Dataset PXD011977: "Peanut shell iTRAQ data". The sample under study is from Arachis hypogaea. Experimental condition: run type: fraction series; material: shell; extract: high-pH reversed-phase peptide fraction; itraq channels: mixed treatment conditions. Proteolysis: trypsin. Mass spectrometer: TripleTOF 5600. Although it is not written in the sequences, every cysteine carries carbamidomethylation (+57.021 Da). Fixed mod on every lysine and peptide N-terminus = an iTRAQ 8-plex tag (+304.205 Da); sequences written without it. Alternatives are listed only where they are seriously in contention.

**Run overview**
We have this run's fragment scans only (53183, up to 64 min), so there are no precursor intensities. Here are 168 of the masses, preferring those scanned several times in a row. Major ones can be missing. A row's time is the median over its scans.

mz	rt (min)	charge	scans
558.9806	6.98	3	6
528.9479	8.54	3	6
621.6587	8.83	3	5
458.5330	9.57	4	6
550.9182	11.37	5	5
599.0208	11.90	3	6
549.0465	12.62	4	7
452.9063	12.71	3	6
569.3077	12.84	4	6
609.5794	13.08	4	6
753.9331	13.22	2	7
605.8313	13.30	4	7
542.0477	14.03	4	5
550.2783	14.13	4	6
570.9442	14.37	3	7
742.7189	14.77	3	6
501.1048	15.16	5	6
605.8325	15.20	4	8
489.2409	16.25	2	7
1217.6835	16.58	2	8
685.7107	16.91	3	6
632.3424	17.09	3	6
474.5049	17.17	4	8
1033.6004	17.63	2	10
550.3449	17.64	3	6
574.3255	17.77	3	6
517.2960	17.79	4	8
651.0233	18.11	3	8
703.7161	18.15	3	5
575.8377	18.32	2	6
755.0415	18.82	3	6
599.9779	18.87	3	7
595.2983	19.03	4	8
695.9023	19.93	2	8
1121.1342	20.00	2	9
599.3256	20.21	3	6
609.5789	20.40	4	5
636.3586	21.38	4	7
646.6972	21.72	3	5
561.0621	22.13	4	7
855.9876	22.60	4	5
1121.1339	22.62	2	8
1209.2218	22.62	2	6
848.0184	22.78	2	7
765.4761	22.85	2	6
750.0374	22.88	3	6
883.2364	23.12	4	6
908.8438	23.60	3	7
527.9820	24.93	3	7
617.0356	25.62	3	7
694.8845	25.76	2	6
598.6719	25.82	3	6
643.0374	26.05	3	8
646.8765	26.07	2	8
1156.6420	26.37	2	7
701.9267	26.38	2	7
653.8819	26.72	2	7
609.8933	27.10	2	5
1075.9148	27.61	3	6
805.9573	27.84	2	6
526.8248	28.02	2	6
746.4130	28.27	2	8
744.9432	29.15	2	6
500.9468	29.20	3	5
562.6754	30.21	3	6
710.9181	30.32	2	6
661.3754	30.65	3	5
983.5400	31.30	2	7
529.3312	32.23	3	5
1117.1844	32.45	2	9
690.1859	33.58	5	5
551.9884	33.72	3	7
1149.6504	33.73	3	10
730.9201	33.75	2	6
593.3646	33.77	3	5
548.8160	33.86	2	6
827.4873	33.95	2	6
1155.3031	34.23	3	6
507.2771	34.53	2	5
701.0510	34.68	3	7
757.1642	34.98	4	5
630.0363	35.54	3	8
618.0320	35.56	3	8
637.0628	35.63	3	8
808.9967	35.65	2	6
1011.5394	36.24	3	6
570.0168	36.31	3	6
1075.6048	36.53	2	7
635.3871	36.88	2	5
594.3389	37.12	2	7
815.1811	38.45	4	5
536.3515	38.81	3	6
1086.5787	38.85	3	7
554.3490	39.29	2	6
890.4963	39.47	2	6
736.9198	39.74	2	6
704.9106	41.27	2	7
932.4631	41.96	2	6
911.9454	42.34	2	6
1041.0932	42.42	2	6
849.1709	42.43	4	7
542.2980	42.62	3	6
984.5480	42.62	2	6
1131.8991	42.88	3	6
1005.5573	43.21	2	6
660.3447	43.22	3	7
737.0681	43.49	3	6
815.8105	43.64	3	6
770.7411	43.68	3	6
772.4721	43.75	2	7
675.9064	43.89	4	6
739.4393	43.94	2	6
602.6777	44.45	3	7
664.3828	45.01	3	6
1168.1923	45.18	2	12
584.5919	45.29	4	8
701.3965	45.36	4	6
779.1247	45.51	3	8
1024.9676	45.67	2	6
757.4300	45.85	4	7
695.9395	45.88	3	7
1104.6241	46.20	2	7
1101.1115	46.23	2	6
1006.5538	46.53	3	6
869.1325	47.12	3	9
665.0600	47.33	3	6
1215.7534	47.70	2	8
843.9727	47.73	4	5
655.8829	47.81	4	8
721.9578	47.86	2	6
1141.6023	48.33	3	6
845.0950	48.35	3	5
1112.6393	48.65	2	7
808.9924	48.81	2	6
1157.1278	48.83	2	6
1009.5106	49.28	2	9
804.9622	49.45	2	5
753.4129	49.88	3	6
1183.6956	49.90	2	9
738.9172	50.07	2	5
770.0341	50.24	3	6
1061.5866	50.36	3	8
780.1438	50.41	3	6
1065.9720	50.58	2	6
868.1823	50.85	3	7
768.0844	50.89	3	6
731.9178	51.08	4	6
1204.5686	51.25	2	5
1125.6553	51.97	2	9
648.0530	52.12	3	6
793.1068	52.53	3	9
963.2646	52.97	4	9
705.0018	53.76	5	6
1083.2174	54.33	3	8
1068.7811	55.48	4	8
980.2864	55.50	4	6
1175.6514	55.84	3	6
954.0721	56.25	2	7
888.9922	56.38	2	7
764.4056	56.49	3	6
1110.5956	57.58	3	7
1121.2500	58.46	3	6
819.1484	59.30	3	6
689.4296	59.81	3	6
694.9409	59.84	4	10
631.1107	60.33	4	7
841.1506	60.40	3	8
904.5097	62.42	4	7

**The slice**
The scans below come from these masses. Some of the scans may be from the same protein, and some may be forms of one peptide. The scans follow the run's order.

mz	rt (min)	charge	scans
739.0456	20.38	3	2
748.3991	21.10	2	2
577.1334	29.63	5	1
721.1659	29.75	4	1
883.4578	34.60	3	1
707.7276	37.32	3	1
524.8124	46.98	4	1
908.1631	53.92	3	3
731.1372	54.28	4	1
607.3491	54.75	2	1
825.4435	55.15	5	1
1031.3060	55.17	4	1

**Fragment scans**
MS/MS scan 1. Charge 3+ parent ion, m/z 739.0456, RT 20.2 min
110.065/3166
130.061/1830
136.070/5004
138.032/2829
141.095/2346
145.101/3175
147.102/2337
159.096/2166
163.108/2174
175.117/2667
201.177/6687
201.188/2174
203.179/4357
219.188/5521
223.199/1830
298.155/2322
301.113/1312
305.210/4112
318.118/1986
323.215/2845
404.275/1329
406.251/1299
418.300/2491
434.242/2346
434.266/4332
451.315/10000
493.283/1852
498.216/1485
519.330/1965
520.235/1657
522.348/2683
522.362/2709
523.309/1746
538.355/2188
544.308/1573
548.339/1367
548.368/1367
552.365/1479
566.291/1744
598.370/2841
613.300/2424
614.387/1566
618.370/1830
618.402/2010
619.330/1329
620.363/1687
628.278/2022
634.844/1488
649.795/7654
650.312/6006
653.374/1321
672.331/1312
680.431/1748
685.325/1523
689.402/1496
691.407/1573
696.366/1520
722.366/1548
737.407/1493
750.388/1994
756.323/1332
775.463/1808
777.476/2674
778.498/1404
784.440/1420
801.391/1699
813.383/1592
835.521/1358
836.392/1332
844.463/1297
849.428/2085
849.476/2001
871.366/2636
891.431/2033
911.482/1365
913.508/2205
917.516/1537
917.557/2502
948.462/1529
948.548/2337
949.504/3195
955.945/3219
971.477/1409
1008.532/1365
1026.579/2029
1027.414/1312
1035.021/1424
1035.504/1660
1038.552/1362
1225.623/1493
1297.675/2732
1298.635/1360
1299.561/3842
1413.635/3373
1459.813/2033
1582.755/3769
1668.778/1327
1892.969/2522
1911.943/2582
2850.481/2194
Candidate sequences:
1. ELAALN[+0.9840]GTIRDEEYCR (prob. 60%)
Peaks accounted for: 175.117 y1, 498.216 y3, 1027.414 y7, 649.795 y10++, 1668.778 y14, 891.431 y15++, 618.370 b3, 689.402 b4, 917.516 b6, 1459.813 b11, 318.118 y2-NH3, 305.210 cleaved tag

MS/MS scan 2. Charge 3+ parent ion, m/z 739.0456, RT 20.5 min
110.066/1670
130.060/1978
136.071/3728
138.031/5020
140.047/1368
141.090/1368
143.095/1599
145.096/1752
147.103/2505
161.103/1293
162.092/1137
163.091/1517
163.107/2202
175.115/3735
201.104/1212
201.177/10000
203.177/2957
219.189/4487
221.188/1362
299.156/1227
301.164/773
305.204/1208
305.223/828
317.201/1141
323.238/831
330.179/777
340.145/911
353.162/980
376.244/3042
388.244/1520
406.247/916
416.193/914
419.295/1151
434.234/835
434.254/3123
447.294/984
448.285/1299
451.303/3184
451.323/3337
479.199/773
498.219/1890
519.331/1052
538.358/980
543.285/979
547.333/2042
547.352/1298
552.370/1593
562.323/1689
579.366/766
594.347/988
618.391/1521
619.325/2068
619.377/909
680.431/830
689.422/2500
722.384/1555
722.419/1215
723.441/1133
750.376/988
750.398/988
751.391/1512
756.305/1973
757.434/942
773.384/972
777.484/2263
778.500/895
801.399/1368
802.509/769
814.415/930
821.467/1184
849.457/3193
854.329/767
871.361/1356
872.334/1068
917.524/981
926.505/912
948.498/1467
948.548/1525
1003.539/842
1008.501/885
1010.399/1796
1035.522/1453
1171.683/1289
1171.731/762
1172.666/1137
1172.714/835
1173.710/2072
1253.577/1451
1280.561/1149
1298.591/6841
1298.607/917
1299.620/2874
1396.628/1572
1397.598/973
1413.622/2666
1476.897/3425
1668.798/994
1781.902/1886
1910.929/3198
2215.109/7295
Candidate sequences:
1. ELAALN[+0.9840]GTIRDEEYCR (prob. 80%)
Peaks accounted for: 498.219 y3, 756.305 y5, 1298.591 y10, 1413.622 y11, 1668.798 y14, 434.254 b1, 547.352 b2, 618.391 b3, 689.422 b4, 802.509 b5, 917.524 b6, 1010.399 y7-NH3, 1280.561 y10-H2O, 1171.683 b9-NH3, 2215.109 parent

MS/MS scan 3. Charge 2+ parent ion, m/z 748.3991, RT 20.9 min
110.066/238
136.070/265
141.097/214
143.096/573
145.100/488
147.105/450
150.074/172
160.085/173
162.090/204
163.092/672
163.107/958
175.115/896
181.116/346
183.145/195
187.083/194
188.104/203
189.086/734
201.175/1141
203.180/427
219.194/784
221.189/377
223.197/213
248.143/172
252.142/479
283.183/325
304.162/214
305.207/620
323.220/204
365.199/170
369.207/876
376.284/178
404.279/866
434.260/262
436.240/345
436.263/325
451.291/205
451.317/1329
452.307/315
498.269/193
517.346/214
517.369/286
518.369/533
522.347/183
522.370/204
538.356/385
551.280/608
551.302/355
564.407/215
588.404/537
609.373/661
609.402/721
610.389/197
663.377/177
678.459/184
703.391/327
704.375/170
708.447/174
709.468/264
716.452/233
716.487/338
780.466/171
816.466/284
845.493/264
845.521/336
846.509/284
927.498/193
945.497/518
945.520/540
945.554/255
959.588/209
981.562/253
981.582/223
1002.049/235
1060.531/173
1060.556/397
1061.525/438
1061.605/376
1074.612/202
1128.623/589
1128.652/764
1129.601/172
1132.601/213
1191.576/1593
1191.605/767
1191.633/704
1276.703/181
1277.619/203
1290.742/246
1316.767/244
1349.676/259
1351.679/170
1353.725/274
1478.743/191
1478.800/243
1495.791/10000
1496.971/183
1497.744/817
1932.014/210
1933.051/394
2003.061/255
Candidate sequences:
1. MDEINTAIER (prob. 90%)
Peaks accounted for: 304.162 y2, 816.466 y7, 945.497 y8, 1060.531 y9, 551.280 b2, 927.498 y8-H2O, 1061.525 b7-H2O

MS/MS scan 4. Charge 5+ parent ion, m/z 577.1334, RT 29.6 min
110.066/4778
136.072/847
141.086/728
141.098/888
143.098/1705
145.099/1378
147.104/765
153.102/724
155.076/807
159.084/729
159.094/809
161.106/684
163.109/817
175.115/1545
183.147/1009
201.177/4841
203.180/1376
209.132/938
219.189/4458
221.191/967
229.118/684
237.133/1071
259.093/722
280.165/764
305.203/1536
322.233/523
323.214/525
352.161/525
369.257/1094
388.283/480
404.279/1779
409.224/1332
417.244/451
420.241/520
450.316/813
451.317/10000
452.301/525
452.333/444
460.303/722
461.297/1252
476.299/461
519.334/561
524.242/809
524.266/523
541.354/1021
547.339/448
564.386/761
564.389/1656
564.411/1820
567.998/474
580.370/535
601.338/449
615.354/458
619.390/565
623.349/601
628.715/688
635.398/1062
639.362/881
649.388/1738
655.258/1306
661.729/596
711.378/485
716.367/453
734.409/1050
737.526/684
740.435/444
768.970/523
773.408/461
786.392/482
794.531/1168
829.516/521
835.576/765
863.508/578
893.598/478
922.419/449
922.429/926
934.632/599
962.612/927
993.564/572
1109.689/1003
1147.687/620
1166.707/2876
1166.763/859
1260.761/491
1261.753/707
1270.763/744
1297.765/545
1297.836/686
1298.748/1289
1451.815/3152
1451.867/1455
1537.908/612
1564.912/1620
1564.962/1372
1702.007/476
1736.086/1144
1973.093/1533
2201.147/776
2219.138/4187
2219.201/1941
Candidate sequences:
1. KGPAFGMPGIHVDGMDVLK (prob. 99%)
Peaks accounted for: 451.317 y1, 564.411 y2, 737.526 b1, 369.257 b1++, 794.531 b2, 962.612 b4, 1109.689 b5, 1166.707 b6, 1297.765 b7, 649.388 b7++, 1451.815 b9, 1564.912 b10, 567.998 b11+++, 639.362 b13+++, 1973.093 b14, 2219.138 b16, 773.408 b17+++, 2201.147 b16-H2O, 934.632 a4, 352.161 int(HVD)

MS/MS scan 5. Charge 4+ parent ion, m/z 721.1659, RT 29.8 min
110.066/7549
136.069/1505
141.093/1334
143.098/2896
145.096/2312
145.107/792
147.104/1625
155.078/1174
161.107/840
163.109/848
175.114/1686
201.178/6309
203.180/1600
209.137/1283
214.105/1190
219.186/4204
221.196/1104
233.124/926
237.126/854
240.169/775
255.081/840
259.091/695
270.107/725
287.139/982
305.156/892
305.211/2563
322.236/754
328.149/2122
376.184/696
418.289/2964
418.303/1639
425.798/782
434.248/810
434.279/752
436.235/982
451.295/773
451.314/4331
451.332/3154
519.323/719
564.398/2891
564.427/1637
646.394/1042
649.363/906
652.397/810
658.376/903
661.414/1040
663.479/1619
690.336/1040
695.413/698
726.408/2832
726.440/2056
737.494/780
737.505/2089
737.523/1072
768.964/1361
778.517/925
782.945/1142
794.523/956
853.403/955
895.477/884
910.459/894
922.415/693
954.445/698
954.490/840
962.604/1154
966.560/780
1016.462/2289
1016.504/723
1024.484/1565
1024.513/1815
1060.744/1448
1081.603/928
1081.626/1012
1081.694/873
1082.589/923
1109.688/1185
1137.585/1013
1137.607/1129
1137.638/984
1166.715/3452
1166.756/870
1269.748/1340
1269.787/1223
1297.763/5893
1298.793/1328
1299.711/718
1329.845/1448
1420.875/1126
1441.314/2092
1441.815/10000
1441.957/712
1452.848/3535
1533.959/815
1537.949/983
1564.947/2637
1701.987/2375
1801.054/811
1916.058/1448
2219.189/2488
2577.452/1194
The same neutral mass as scan 4, in a different charge state and at about the same time. Shared peaks include that scan's b2, b5, b6, b7, y1 and y2.
Candidate sequences:
1. KGPAFGMPGIHVDGMDVLK (prob. 99%)
Peaks accounted for: 451.314 y1, 564.398 y2, 663.479 y3, 966.560 y6, 1081.603 y7, 737.505 b1, 794.523 b2, 1109.688 b5, 1166.715 b6, 1297.763 b7, 726.408 b9++, 782.945 b10++, 1701.987 b11, 1801.054 b12, 1916.058 b13, 658.376 b14+++, 2219.189 b16, 1299.711 y9-H2O, 1081.694 a5, 1441.314 parent++, 305.211 cleaved tag

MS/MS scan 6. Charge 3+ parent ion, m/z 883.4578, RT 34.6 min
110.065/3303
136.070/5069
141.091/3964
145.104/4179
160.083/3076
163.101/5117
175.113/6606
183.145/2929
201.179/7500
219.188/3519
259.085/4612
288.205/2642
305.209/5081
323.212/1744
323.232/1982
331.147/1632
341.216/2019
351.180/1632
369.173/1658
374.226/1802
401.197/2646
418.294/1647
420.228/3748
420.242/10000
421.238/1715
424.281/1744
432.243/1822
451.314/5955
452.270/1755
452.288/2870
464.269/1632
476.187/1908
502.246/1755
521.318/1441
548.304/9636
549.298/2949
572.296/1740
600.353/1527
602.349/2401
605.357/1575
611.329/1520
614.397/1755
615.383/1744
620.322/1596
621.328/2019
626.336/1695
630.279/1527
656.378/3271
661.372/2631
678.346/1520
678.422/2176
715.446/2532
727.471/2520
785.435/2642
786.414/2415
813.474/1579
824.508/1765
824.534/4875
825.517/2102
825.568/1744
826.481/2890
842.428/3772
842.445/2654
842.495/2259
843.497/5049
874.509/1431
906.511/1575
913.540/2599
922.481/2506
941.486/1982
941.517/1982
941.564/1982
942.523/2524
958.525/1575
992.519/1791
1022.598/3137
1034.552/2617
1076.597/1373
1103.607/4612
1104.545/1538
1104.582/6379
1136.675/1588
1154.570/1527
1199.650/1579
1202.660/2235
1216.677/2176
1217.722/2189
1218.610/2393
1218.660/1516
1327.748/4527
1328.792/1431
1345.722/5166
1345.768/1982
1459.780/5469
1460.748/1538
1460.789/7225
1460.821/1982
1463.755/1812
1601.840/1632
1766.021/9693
Candidate sequences:
1. FFGEGVYNCAGCGTPLYK (prob. 90%)
Peaks accounted for: 451.314 y1, 614.397 y2, 727.471 y3, 824.508 y4, 1199.650 y8, 452.288 b1, 656.378 b3, 785.435 b4, 842.428 b5, 941.517 b6, 1104.582 b7, 1218.610 b8, 424.281 a1

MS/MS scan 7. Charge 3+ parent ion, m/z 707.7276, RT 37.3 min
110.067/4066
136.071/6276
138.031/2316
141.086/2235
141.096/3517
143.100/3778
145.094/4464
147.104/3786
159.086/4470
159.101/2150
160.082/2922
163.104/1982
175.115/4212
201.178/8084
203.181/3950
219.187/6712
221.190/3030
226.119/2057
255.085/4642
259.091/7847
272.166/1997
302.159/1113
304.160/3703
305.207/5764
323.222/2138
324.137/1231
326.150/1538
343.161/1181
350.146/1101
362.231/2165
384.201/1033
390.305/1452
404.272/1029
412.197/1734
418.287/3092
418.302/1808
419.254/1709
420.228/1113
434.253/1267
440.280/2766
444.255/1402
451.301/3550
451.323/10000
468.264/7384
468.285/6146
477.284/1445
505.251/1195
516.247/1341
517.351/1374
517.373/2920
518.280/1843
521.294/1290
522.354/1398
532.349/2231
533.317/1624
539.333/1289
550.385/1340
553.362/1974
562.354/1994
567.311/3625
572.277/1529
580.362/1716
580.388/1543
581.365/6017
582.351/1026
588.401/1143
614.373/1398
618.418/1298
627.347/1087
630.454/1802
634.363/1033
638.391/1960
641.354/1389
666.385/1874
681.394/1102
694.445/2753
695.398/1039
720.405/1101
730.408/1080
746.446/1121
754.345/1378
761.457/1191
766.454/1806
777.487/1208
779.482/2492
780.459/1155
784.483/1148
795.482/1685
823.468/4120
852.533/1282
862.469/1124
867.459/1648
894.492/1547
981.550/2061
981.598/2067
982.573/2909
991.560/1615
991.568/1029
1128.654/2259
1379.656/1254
Candidate sequences: no reliable match

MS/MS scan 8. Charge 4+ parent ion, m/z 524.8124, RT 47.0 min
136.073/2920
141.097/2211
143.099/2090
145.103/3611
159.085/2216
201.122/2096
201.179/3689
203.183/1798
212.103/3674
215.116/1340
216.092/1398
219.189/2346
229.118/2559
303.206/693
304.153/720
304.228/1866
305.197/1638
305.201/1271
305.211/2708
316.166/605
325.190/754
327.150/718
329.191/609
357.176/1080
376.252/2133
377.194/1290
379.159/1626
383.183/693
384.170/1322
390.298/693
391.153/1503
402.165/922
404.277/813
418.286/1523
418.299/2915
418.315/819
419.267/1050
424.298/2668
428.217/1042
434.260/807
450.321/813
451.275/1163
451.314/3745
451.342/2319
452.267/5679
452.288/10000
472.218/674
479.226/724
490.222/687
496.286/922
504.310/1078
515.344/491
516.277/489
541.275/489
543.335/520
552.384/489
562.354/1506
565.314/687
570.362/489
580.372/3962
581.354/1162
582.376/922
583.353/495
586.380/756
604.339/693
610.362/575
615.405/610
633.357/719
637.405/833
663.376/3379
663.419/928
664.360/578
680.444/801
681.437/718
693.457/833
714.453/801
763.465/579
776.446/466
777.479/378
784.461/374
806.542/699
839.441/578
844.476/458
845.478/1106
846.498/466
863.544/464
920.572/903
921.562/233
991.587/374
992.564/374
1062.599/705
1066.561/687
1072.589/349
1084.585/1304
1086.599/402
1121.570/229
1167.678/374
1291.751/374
Candidate sequences:
1. FPNISAGAIDLLEK (prob. 99%)
Peaks accounted for: 451.314 y1, 580.372 y2, 693.457 y3, 806.542 y4, 921.562 y5, 452.288 b1, 663.376 b3, 776.446 b4, 1062.599 b8, 562.354 y2-H2O, 452.267 y5-H2O++, 845.478 b5-H2O, 424.298 a1, 325.190 int(PNI)

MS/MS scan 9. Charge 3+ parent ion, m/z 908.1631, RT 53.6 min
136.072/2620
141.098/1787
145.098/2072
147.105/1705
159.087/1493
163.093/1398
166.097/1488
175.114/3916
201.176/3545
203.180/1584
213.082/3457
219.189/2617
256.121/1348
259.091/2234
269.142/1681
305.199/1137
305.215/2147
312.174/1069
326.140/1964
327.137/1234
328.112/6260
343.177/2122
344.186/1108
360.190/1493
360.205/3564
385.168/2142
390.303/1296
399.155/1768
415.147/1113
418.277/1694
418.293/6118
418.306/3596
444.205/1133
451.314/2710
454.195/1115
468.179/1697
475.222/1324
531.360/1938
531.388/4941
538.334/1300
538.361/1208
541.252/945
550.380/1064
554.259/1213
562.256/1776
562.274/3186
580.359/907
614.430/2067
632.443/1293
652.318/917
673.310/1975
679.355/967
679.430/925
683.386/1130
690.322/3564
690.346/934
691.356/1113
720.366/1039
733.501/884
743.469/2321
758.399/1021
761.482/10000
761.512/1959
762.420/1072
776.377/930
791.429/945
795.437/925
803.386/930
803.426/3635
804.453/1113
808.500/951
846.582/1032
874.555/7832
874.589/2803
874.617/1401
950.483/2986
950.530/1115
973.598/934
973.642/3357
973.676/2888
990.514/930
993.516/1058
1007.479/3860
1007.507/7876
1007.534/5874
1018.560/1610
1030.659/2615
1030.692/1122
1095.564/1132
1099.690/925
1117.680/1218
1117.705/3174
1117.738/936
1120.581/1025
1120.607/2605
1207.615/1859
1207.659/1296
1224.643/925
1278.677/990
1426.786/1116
Candidate sequences:
1. LITELVGSPDDASLGFLQSDNAR (prob. 99%)
Peaks accounted for: 360.205 y3, 475.222 y4, 562.256 y5, 690.322 y6, 803.386 y7, 950.483 y8, 1007.479 y9, 1120.581 y10, 1207.615 y11, 1278.677 y12, 418.293 b1, 531.388 b2, 632.443 b3, 761.482 b4, 874.555 b5, 973.642 b6, 1030.659 b7, 1117.680 b8, 343.177 y3-NH3, 614.430 b3-H2O, 743.469 b4-H2O, 1099.690 b8-H2O, 1426.786 b11-H2O, 390.303 a1, 344.186 int(ITE), 399.155 int(PDDA), 415.147 int(SPDD), 305.215 cleaved tag

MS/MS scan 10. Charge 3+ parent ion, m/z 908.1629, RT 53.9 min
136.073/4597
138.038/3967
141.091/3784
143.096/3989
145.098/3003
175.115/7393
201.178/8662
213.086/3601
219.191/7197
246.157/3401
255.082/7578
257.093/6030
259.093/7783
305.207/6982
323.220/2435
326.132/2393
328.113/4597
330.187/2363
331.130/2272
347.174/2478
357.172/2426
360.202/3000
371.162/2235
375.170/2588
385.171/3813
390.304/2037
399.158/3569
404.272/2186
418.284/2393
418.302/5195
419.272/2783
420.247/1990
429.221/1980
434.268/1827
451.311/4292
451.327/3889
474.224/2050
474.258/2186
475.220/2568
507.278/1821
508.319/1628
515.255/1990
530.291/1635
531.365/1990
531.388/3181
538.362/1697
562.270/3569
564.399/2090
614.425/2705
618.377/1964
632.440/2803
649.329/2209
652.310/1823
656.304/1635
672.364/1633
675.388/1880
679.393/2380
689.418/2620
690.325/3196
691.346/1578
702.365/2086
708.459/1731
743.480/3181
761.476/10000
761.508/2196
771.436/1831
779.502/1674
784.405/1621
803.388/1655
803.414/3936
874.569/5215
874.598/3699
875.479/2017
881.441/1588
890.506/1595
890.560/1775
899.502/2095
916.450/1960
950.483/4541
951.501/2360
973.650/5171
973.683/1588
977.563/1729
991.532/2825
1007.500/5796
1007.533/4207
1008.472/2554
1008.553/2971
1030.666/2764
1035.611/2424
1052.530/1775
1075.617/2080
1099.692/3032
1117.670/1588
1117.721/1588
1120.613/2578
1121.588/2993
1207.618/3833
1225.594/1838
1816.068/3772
Same precursor as scan 9 and at about the same time. Recurring here: that scan's y3, y4, y5, y6, y7, y8, y9 and y11.
Candidate sequences:
1. LITELVGSPDDASLGFLQSDNAR (prob. 99%)
Peaks accounted for: 246.157 y2, 360.202 y3, 475.220 y4, 562.270 y5, 690.325 y6, 803.388 y7, 950.483 y8, 1007.500 y9, 1207.618 y11, 418.302 b1, 531.388 b2, 632.440 b3, 761.476 b4, 874.569 b5, 973.650 b6, 1030.666 b7, 1117.670 b8, 916.450 y18-NH3++, 614.425 b3-H2O, 743.480 b4-H2O, 1099.692 b8-H2O, 390.304 a1

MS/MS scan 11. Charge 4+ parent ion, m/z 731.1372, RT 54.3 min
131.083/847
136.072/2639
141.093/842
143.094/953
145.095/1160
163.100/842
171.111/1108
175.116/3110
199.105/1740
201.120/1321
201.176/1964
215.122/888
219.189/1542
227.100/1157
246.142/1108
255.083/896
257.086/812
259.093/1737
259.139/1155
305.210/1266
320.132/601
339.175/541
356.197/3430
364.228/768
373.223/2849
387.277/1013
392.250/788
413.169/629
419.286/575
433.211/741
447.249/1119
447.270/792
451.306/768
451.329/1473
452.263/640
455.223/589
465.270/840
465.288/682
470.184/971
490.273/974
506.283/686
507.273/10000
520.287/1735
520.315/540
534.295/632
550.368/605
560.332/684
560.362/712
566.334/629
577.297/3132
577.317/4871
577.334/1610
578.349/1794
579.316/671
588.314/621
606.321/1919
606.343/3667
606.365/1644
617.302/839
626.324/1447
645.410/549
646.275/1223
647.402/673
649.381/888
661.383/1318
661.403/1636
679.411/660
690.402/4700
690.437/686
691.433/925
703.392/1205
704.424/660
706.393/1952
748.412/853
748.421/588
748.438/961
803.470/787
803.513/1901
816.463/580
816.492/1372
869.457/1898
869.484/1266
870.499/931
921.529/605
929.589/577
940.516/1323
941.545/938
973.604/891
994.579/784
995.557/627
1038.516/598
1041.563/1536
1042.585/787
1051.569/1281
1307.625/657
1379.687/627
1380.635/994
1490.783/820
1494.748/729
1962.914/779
Candidate sequences:
1. SDVPIIEPEMPNGANGLIFGFPM[+15.9949]R (prob. 60%)
2. SDVPIIEPEM[+15.9949]PNGANGLIFGFPMR (prob. 30%)
Peaks accounted for under the best match: 175.116 y1, 392.250 b1, 507.273 b2, 606.343 b3, 703.392 b4, 816.463 b5, 578.349 a3

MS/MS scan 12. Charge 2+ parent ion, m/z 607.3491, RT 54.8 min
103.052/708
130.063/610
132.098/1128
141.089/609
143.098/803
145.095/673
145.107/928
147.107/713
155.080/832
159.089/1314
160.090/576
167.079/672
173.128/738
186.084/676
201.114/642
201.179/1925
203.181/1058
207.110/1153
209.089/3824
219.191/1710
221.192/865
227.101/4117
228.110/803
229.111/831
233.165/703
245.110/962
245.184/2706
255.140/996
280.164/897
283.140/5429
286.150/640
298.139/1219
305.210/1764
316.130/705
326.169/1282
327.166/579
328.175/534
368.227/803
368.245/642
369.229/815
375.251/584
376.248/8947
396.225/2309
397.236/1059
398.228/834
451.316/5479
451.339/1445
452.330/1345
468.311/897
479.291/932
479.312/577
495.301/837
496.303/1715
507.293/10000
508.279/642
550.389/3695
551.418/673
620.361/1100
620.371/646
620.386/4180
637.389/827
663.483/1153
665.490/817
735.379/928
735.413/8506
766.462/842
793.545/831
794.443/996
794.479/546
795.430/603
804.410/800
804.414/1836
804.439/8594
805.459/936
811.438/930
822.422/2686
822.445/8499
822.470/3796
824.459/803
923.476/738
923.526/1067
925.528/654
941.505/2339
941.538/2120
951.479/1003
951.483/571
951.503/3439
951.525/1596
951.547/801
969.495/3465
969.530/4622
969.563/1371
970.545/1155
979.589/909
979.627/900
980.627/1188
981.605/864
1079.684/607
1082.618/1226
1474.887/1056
Candidate sequences:
1. AMLDSFLL (prob. 99%)
Peaks accounted for: 245.184 y2, 479.291 y4, 376.248 b1, 507.293 b2, 620.371 b3, 735.413 b4, 822.422 b5, 969.495 b6, 804.414 b5-H2O, 951.483 b6-H2O, 941.505 a6, 305.210 cleaved tag

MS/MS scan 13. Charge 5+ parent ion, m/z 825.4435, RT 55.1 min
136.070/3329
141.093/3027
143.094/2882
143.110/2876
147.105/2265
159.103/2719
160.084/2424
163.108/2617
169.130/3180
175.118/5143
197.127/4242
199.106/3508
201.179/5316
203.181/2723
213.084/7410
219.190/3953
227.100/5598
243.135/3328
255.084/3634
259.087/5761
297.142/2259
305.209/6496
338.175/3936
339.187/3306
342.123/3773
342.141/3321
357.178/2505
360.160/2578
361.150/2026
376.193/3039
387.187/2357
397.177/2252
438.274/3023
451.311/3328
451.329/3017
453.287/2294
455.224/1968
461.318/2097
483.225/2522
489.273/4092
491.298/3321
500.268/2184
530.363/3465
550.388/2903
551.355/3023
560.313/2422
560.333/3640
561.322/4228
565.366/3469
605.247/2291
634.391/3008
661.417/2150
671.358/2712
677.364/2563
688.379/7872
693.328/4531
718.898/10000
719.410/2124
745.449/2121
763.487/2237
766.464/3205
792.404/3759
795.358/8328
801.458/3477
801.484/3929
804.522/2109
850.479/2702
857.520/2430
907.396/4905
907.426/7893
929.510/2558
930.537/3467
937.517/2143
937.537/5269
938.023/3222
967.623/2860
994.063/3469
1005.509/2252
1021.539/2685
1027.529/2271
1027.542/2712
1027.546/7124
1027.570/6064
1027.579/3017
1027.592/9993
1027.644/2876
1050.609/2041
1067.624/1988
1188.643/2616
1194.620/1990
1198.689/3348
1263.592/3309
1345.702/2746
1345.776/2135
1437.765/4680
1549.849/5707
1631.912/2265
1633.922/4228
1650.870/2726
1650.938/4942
Candidate sequences:
1. WADDDPKPVIQLPDFMGGIEFDPEIQALNSR at M+1 (prob. 90%)
Peaks accounted for: 175.118 y1, 376.193 y3, 489.273 y4, 560.313 y5, 688.379 y6, 801.458 y7, 1027.546 y9, 491.298 b1, 677.364 b3, 907.396 b5, 718.898 b7++, 937.517 b11++, 994.063 b12++, 671.358 y6-NH3, 938.023 b11++ isotope

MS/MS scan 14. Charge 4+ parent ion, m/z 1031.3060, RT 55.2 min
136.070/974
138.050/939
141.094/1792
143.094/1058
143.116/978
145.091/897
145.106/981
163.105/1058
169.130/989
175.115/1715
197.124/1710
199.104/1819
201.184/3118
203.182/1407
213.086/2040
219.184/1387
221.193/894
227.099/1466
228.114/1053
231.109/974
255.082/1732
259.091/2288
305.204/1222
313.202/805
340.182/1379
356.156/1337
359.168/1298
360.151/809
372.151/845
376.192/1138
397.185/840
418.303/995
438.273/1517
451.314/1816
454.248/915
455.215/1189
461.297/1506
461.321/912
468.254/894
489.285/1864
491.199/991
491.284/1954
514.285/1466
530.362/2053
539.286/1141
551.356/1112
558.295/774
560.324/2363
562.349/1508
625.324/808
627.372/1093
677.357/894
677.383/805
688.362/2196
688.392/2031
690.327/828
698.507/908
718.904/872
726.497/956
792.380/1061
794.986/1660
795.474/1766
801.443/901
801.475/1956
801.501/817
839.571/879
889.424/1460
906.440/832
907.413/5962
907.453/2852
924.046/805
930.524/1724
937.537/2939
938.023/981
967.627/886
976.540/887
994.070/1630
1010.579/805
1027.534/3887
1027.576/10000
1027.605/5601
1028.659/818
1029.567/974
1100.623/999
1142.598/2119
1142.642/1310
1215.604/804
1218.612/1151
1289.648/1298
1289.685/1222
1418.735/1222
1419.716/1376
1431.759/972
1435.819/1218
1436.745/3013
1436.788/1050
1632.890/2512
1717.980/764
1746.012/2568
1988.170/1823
Candidate sequences:
1. WADDDPKPVIQLPDFMGGIEFDPEIQALNSR (prob. 99%)
Peaks accounted for: 376.192 y3, 489.285 y4, 560.324 y5, 688.362 y6, 801.443 y7, 1027.534 y9, 514.285 y9++, 1142.598 y10, 1289.648 y11, 491.284 b1, 677.357 b3, 792.380 b4, 907.413 b5, 1436.745 b7, 1632.890 b9, 994.070 b12++, 359.168 y3-NH3, 1418.735 b7-H2O, 1419.716 b7-NH3, 438.273 int(PVIQ), 455.215 int(DPEI), 491.199 int(PDFM), 539.286 int(PEIQA), 551.356 int(PVIQL), 839.571 int(PKPVI), 967.627 int(PKPVIQ)

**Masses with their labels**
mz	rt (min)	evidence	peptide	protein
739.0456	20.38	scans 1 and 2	ELAALN[+0.9840]GTIRDEEYCR (uncertain)	Branchpoint-bridging protein (A0A445A6N2), if the peptide is right
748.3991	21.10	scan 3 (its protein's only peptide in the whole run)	MDEINTAIER	Enoyl reductase (ER) domain-containing protein (A0A444ZXU4) (rests on one peptide)
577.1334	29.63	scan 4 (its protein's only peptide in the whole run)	KGPAFGMPGIHVDGMDVLK	Pyruvate dehydrogenase E1 component subunit alpha (A0A445EHL8) (rests on one peptide)
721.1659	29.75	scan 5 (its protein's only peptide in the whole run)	KGPAFGMPGIHVDGMDVLK	Pyruvate dehydrogenase E1 component subunit alpha (A0A445EHL8) (rests on one peptide)
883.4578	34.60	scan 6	FFGEGVYNCAGCGTPLYK	Peptide-methionine (R)-S-oxide reductase (A0A445DRQ7)
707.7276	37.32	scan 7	no label	-
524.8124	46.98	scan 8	FPNISAGAIDLLEK	mitogen-activated protein kinase (A0A445ABY8)
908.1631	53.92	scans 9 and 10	LITELVGSPDDASLGFLQSDNAR	mitogen-activated protein kinase (A0A445ABY8)
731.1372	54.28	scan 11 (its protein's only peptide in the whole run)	SDVPIIEPEMPNGANGLIFGFPM[+15.9949]R (site uncertain)	NAD(P)H dehydrogenase (quinone) (A0A444YCM5) (rests on one peptide)
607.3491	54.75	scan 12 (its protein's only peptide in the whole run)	AMLDSFLL	PsbP C-terminal domain-containing protein (A0A445B2D4) (rests on one peptide)
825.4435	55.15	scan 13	WADDDPKPVIQLPDFMGGIEFDPEIQALNSR at M+1	Branchpoint-bridging protein (A0A445A6N2)
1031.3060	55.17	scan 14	WADDDPKPVIQLPDFMGGIEFDPEIQALNSR	Branchpoint-bridging protein (A0A445A6N2)

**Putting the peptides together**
- Scans 8, 9 and 10: 2 peptides of mitogen-activated protein kinase (Ahy_B02g057374, A0A445ABY8). These scans cover residues 605-627 and 645-658 of its 1366 residues.